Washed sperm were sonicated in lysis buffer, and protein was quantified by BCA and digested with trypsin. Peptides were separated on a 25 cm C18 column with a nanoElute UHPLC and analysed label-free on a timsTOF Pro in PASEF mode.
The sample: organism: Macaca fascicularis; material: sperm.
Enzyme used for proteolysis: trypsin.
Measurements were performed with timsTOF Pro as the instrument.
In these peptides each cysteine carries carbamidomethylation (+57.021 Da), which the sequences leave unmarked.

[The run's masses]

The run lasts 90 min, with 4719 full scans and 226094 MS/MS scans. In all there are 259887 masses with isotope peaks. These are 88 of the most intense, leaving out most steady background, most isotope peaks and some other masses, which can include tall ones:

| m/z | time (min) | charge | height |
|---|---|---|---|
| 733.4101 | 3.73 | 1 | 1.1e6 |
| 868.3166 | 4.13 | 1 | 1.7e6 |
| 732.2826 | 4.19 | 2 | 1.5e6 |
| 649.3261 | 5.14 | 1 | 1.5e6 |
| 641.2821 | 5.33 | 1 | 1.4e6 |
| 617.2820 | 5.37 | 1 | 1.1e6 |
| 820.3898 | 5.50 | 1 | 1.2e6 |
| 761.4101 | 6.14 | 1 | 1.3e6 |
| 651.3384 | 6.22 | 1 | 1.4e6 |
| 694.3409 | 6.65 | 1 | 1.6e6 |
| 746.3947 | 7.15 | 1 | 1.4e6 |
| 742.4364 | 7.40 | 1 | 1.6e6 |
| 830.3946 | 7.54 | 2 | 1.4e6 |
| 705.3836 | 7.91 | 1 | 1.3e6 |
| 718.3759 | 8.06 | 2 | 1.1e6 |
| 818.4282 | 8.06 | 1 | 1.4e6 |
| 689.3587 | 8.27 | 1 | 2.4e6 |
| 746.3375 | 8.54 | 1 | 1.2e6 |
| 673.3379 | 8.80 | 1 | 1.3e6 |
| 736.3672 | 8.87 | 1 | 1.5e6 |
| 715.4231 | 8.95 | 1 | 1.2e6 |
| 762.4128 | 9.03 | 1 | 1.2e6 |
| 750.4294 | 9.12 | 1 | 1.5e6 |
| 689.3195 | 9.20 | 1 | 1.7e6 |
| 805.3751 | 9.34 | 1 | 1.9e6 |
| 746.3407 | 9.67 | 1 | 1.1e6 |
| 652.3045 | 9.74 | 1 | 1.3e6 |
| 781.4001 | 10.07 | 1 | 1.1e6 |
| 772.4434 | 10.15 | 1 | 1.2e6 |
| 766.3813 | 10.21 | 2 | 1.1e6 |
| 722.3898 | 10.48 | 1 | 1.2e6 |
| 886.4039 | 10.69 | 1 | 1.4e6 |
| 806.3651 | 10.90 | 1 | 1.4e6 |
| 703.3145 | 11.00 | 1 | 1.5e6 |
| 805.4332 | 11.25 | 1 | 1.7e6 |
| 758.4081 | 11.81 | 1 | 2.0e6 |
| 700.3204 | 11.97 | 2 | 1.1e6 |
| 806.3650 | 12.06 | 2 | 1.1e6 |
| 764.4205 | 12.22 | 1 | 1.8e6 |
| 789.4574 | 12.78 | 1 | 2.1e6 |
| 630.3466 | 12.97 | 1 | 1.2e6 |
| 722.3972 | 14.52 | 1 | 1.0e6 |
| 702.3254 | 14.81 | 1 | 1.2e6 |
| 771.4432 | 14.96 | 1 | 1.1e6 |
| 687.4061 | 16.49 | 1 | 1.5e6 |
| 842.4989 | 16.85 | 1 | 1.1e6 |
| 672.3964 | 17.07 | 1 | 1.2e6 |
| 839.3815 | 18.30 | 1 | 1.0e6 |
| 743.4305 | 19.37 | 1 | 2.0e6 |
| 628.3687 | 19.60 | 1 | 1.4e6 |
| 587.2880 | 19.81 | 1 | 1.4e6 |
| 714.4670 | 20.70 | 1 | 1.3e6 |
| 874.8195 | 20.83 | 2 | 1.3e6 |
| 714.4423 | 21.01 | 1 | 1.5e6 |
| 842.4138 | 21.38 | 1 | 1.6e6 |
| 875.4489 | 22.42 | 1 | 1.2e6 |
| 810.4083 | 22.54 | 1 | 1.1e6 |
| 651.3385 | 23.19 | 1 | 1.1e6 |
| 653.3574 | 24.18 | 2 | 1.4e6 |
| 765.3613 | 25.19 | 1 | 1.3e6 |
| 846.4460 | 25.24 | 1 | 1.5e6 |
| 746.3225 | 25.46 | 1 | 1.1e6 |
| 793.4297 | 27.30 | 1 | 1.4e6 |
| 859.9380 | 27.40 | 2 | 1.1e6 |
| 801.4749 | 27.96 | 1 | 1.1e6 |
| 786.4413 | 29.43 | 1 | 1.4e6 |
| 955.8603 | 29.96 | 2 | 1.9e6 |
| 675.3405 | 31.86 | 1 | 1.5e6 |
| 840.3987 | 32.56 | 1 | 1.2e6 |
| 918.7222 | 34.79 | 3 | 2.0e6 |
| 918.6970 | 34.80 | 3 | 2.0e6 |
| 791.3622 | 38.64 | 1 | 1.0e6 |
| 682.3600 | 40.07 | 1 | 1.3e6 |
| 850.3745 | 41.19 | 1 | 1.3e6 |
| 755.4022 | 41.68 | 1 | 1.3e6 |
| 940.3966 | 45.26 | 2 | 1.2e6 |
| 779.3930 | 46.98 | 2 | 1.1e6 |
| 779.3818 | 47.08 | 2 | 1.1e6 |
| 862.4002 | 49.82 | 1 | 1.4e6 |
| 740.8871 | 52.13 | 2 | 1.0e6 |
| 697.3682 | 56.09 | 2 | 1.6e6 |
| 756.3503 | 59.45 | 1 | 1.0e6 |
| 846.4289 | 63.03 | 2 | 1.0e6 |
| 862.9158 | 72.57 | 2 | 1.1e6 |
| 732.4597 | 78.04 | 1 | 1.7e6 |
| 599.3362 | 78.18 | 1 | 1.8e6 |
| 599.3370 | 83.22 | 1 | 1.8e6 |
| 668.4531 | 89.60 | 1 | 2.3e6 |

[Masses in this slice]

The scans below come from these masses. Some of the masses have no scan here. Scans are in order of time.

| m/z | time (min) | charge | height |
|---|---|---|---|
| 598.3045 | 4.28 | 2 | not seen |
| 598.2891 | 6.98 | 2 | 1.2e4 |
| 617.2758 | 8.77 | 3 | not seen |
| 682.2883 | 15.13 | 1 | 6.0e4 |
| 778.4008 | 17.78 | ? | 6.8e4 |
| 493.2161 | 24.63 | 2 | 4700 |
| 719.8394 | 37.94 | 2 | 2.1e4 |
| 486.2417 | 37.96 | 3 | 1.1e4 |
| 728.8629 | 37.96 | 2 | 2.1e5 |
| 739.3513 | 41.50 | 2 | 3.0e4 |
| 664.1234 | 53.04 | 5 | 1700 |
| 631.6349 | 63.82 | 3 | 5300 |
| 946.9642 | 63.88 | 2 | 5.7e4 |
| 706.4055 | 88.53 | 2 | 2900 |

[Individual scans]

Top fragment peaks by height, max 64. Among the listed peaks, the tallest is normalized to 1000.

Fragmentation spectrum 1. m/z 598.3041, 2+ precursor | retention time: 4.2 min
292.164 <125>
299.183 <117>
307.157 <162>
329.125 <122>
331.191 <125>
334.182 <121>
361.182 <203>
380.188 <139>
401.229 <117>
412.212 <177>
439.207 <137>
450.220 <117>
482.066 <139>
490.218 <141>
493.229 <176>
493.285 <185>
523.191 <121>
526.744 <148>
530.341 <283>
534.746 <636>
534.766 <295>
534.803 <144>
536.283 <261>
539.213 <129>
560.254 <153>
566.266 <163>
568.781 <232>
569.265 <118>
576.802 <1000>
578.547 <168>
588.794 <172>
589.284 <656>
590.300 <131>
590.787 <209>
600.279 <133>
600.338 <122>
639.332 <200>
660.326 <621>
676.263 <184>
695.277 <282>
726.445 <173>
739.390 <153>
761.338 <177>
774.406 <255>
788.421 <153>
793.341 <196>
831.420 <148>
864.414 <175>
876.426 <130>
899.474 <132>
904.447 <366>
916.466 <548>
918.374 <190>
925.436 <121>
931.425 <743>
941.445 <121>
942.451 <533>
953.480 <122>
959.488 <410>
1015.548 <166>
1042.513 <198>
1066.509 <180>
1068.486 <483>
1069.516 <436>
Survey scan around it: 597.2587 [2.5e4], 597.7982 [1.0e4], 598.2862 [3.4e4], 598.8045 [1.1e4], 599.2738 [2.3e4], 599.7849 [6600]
Peak labels: [(361.182, "y3"), (490.218, "y4"), (536.283, "b4"), (589.284, "y5"), (590.300, "b5-NH3"), (660.326, "y6"), (831.420, "y7"), (942.451, "y8-NH3"), (959.488, "y8")]
Possible identities:
1) HVQK[Carbamyl]AVEEGR, moderate, 80%
2) [Carbamyl]-HVQKAVEEGR, very weak, 5%
Too few site-determining ions to place the modification firmly.

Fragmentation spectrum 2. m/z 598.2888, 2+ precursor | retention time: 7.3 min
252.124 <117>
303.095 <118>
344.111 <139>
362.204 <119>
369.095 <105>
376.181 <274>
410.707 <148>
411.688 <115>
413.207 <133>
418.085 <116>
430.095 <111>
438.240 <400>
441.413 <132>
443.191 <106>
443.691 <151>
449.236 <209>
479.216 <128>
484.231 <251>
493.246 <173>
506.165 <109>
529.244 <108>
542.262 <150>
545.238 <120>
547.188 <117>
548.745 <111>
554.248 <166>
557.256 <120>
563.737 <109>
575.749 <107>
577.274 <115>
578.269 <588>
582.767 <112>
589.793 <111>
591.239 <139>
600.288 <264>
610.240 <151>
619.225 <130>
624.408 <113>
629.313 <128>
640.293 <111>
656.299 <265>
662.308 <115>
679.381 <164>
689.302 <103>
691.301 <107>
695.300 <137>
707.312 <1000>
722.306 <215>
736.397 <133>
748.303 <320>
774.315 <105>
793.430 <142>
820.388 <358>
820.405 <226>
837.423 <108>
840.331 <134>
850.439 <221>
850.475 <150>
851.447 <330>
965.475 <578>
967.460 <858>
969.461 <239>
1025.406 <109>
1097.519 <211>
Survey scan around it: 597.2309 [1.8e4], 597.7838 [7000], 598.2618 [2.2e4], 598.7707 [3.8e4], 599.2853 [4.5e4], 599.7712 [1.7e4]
Peak labels: [(376.181, "b3"), (410.707, "y6++"), (449.236, "y3"), (484.231, "y7++"), (548.745, "y8++"), (578.269, "y4"), (600.288, "b5-H2O"), (689.302, "y5-H2O"), (707.312, "y5"), (820.405, "y6"), (967.460, "y7")]
Possible identities:
1) VEFLEEHHR, very strong, 98%

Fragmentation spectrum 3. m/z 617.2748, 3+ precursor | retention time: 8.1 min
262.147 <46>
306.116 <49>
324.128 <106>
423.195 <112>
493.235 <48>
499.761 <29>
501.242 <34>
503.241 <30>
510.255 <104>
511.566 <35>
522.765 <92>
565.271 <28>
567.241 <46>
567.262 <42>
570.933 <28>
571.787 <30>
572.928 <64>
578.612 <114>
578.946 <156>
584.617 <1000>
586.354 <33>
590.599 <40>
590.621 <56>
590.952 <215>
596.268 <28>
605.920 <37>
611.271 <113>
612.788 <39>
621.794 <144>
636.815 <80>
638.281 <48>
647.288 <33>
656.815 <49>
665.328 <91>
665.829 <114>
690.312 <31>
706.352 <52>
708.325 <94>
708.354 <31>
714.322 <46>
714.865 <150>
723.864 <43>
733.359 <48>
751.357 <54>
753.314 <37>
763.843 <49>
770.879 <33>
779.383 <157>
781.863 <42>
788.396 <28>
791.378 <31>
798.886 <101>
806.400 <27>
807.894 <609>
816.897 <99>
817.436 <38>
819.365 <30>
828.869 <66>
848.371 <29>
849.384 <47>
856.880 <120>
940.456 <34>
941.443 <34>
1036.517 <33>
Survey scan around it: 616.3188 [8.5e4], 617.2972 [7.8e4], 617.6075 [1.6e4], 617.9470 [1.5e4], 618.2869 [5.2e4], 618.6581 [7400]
Peak labels: [(262.147, "y2"), (306.116, "b3-H2O"), (324.128, "b3"), (423.195, "b4"), (493.235, "y4-NH3"), (501.242, "y8-H3PO4++"), (510.255, "y4"), (522.765, "b10++"), (567.241, "b6"), (584.617, "p-H3PO4+++"), (611.271, "p-H2O+++"), (621.794, "b12-H3PO4++"), (636.815, "y11-H3PO4++"), (638.281, "b7"), (665.328, "y12-H3PO4++"), (665.829, "y12-H3PO4++ 13C"), (708.325, "y6-H3PO4"), (714.322, "y12++"), (714.865, "y13-H3PO4++"), (733.359, "b8-H2O"), (751.357, "b8"), (763.843, "y13++"), (779.383, "y14-H3PO4++"), (807.894, "y15-H3PO4++"), (819.365, "y14-H2O++"), (848.371, "y15-NH3++"), (856.880, "y15++")]
Possible identities:
1) HGEVGSALHRES[Phospho]FTSR, strong, 95%

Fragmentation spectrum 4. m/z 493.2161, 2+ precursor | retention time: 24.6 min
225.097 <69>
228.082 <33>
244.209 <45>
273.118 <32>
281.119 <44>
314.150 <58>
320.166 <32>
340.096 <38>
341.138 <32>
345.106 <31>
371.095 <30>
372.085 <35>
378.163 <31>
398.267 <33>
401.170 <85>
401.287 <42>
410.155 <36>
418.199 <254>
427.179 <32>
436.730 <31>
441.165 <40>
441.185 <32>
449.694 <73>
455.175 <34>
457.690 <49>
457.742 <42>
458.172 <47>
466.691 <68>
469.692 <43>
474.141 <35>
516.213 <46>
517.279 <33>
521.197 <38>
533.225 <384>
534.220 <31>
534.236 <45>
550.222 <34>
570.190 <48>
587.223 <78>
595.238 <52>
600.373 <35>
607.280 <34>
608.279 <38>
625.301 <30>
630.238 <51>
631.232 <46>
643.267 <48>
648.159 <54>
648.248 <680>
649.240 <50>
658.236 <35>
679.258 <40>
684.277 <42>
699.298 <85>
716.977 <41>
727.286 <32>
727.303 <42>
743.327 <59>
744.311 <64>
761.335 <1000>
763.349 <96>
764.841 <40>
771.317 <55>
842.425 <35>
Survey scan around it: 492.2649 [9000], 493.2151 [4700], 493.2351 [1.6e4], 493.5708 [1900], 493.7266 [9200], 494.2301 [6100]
Peak labels: [(225.097, "b2"), (320.166, "b3-H2O"), (401.170, "y3-NH3"), (418.199, "y3"), (441.185, "y7-NH3++"), (449.694, "y7++"), (474.141, "internal DDNE"), (533.225, "y4"), (550.222, "b5-H2O"), (630.238, "y5-H2O"), (631.232, "y5-NH3"), (648.248, "y5"), (743.327, "y6-H2O"), (744.311, "y6-NH3"), (761.335, "y6")]
Possible identities:
1) SHLDDNER, very strong, 98%

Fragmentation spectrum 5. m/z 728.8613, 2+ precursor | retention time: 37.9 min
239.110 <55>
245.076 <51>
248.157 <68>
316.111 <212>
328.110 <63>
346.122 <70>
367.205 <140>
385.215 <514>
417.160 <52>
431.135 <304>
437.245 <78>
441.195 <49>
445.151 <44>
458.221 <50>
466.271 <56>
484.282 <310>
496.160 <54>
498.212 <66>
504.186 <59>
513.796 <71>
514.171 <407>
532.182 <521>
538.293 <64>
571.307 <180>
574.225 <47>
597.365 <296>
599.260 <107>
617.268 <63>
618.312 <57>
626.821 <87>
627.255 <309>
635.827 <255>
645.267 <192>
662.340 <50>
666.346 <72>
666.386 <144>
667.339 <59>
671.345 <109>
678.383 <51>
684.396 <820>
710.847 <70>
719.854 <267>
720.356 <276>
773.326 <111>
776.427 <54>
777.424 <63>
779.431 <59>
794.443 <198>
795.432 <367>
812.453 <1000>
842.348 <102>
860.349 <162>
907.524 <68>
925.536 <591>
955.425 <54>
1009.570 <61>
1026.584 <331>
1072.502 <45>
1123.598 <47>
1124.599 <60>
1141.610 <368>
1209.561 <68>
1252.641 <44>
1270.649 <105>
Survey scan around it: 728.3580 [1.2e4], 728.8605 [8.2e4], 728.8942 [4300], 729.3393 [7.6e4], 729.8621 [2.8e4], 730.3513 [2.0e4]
Peak labels: [(239.110, "internal HT"), (245.076, "internal ED"), (248.157, "y2"), (316.111, "b3"), (328.110, "internal EDT-H2O"), (346.122, "internal EDT"), (367.205, "y3-H2O"), (385.215, "y3"), (417.160, "internal AEDT"), (431.135, "b4"), (437.245, "internal SLVH"), (458.221, "internal DTLQ"), (466.271, "y4-H2O"), (484.282, "y4"), (504.186, "a5"), (513.796, "y9++"), (514.171, "b5-H2O"), (532.182, "b5"), (571.307, "y10++"), (597.365, "y5"), (617.268, "a6"), (626.821, "y11-H2O++"), (627.255, "b6-H2O"), (635.827, "y11++"), (645.267, "b6"), (662.340, "y12-H2O++"), (666.386, "y6-H2O"), (671.345, "y12++"), (684.396, "y6"), (719.854, "p-H2O++"), (720.356, "p-H2O++ 13C"), (773.326, "b7"), (794.443, "y7-H2O"), (795.432, "y7-NH3"), (812.453, "y7"), (842.348, "b8-H2O"), (860.349, "b8"), (907.524, "y8-H2O"), (925.536, "y8"), (955.425, "b9-H2O"), (1026.584, "y9"), (1072.502, "b10"), (1123.598, "y10-H2O"), (1124.599, "y10-H2O 13C"), (1141.610, "y10"), (1209.561, "b11"), (1252.641, "y11-H2O"), (1270.649, "y11")]
Possible identities:
1) DAEDTLQSLVHTK, very strong, 99%

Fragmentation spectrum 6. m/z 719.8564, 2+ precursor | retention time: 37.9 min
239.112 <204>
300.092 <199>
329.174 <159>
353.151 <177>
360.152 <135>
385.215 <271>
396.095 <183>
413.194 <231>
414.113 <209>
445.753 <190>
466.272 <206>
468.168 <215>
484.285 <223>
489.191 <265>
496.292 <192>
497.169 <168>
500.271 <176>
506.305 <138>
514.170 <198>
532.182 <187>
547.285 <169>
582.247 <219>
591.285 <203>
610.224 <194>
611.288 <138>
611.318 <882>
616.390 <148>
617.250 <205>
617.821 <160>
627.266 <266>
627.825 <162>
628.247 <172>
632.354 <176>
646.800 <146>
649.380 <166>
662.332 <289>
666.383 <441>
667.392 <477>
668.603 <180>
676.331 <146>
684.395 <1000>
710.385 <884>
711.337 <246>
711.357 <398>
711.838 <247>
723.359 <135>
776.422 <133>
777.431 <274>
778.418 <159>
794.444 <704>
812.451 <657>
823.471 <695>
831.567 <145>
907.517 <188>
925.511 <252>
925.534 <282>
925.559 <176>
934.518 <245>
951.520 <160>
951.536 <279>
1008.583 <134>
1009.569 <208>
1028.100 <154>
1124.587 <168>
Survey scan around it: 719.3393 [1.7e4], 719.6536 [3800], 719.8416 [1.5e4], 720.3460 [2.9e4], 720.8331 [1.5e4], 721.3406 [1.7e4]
Peak labels: [(385.215, "y3"), (445.753, "y8-NH3++"), (466.272, "y4-H2O"), (484.285, "y4"), (514.170, "b5-H2O"), (532.182, "b5"), (617.821, "y11-H2O++"), (627.266, "b6-H2O"), (646.800, "b12++"), (662.332, "y12++"), (666.383, "y6"), (711.357, "p-NH3++"), (776.422, "y7-H2O"), (777.431, "y7-NH3"), (794.444, "y7"), (907.517, "y8"), (1008.583, "y9")]
Possible identities:
1) DAEDTLQS[Dehydrated]LVHTK, weak, 40%
2) DAEDT[Dehydrated]LQSLVHTK, very weak, 25%
3) anything else, very weak, 35%
Too few site-determining ions to place the modification firmly.

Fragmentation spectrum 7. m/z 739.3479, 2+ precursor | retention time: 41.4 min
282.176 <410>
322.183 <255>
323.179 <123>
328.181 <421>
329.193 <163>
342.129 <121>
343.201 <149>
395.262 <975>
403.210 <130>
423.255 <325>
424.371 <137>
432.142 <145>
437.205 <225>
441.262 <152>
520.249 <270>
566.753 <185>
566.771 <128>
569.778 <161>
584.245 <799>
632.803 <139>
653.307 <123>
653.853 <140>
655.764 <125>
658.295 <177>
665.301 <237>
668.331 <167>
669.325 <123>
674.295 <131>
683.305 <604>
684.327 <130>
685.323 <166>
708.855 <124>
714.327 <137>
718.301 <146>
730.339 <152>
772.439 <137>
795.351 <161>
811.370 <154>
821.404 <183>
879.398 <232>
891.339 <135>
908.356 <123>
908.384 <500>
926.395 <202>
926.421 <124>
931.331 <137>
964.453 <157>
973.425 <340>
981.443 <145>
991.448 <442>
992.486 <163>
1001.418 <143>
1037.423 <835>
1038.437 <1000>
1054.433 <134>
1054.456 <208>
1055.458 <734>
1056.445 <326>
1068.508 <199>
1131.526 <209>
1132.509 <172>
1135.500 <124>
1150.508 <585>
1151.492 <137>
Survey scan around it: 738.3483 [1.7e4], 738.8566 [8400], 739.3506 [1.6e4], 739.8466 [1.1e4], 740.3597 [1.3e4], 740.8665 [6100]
Peak labels: no assignments
Possible identities: no peptide assigned

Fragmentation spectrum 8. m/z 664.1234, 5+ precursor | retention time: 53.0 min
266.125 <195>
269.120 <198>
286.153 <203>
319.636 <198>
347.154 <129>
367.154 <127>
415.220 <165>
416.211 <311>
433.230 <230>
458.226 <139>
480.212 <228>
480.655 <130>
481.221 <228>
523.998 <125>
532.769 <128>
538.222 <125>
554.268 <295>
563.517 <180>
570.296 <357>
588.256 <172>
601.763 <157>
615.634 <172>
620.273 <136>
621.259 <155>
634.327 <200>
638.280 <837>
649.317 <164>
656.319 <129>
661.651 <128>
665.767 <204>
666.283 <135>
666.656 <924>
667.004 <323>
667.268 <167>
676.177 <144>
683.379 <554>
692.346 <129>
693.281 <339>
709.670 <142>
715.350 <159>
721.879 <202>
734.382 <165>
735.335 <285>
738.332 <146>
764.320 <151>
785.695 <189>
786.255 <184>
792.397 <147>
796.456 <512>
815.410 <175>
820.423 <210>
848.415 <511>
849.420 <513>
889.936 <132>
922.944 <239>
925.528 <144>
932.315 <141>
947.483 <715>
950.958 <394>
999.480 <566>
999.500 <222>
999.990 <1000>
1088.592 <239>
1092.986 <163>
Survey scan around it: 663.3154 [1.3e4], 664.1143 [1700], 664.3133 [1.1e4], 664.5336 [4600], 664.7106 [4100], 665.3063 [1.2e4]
Peak labels: [(286.153, "internal VW"), (415.220, "y4-H2O"), (416.211, "y4-NH3"), (433.230, "y4"), (480.212, "b4"), (570.296, "y5"), (620.273, "b6-H2O"), (621.259, "b6-NH3"), (638.280, "b6"), (666.656, "y18+++"), (683.379, "y6"), (709.670, "y19+++"), (721.879, "y12++"), (735.335, "b7"), (796.456, "y7"), (820.423, "a8"), (848.415, "b8"), (849.420, "b8 13C"), (947.483, "b9"), (950.958, "y17++"), (999.500, "y18++")]
Possible identities:
1) VDHQTGPIVWGEPGTN[Deamidated]GQHAFYQLIHQGTK, moderate, 80%
2) VDHQTGPIVWGEPGTNGQ[Deamidated]HAFYQLIHQGTK, very weak, 5%
3) anything else, very weak, 15%
Too few site-determining ions to place the modification firmly.

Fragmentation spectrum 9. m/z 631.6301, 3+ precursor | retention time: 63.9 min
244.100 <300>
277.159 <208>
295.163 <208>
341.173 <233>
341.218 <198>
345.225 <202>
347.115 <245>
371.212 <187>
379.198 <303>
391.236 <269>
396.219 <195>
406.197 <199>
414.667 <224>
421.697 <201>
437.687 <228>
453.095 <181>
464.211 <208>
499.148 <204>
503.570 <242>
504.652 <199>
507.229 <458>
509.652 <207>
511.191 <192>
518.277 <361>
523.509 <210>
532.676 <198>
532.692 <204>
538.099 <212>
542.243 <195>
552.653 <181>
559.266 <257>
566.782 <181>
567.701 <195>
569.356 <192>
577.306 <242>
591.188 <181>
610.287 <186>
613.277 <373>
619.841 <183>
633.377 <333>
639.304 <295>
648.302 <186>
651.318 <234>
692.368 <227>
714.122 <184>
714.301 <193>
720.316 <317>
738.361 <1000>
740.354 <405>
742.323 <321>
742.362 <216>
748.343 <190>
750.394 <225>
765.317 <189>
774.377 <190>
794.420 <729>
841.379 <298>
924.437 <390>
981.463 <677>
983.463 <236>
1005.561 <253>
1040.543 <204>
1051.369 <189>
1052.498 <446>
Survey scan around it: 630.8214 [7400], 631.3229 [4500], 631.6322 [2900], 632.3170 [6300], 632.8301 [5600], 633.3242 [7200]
Peak labels: [(341.173, "y5++"), (379.198, "b4-NH3"), (396.219, "b4"), (518.277, "y4"), (559.266, "internal ICWV"), (738.361, "y6"), (742.323, "b6"), (924.437, "y7"), (981.463, "y8"), (1052.498, "y9")]
Possible identities:
1) GPQICWVAGWGYIEEK, very strong, 99%

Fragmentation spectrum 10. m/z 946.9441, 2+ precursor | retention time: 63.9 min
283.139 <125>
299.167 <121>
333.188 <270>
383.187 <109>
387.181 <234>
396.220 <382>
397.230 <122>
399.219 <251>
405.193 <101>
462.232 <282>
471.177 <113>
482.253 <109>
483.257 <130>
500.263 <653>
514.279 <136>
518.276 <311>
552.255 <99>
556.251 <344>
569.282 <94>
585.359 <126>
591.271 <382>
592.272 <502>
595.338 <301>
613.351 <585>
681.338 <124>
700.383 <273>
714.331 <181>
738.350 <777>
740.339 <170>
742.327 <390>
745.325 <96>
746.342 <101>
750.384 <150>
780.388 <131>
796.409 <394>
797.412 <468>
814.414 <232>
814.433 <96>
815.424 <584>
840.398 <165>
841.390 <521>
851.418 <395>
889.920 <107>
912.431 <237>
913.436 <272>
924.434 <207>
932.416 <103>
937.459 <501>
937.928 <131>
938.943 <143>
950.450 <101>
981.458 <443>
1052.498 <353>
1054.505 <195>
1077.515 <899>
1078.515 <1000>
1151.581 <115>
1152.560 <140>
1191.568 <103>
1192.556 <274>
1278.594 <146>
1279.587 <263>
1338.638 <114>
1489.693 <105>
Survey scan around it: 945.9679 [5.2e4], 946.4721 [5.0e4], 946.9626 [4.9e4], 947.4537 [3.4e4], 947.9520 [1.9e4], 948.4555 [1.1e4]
The same neutral mass as scan 9, in a different charge state and at about the same time. Shared peaks include that scan's b4, b6, y4, y6, y7, y8 and y9.
Peak labels: [(283.139, "b3"), (387.181, "y3-H2O"), (396.220, "b4"), (405.193, "y3"), (500.263, "y4-H2O"), (518.276, "y4"), (556.251, "b5"), (681.338, "y5"), (714.331, "a6"), (738.350, "y6"), (740.339, "y12-H2O++"), (742.327, "b6"), (841.390, "b7"), (912.431, "b8"), (913.436, "b8 13C"), (924.434, "y7"), (937.928, "p-H2O++"), (981.458, "y8"), (1052.498, "y9")]
Possible identities:
1) GPQICWVAGWGYIEEK, very strong, 99%
Looks chimeric with: IVADTLSNPELFEEWK, 2+, precursor 945.97. Ions: y2 333.188, b4 399.219, y3 462.232, y4 591.271, b6 613.351, b7 700.383, y6 851.418, y8 1077.515, y10 1278.594

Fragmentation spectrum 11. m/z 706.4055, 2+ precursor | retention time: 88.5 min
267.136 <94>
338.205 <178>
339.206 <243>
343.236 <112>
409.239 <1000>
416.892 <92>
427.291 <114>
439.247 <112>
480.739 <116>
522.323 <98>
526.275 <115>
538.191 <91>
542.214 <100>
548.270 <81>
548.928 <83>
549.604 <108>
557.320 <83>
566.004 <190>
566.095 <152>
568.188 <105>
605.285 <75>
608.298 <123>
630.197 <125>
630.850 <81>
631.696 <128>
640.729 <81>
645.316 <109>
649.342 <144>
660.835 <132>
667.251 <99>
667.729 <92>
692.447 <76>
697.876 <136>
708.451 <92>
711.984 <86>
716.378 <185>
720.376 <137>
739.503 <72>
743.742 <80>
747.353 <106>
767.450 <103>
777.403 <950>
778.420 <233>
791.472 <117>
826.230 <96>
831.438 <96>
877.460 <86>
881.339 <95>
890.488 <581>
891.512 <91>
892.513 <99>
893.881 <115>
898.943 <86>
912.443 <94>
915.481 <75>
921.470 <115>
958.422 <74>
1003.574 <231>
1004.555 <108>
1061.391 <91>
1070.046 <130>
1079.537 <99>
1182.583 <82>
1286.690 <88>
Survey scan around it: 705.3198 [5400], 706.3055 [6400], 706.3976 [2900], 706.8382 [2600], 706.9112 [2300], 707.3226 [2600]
Peak labels: [(338.205, "b3"), (409.239, "b4"), (522.323, "b5"), (890.488, "y7"), (1003.574, "y8")]
Possible identities:
1) [Gln->pyro-Glu]-QILALKQRISQM, strong, 90%

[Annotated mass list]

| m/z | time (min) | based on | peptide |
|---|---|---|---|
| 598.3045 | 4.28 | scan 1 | HVQK[Carbamyl]AVEEGR (site uncertain) |
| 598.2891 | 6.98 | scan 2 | VEFLEEHHR |
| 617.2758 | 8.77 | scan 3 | HGEVGSALHRES[Phospho]FTSR |
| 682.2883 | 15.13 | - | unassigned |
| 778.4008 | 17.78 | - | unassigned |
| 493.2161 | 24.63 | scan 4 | SHLDDNER |
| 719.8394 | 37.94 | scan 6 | DAEDTLQS[Dehydrated]LVHTK (only a guess) |
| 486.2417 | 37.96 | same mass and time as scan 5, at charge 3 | DAEDTLQSLVHTK |
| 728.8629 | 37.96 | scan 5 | DAEDTLQSLVHTK |
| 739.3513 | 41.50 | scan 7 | unassigned |
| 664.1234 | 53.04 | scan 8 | VDHQTGPIVWGEPGTN[Deamidated]GQHAFYQLIHQGTK (site uncertain) |
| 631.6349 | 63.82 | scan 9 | GPQICWVAGWGYIEEK |
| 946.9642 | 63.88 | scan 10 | GPQICWVAGWGYIEEK |
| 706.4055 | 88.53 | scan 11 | [Gln->pyro-Glu]-QILALKQRISQM |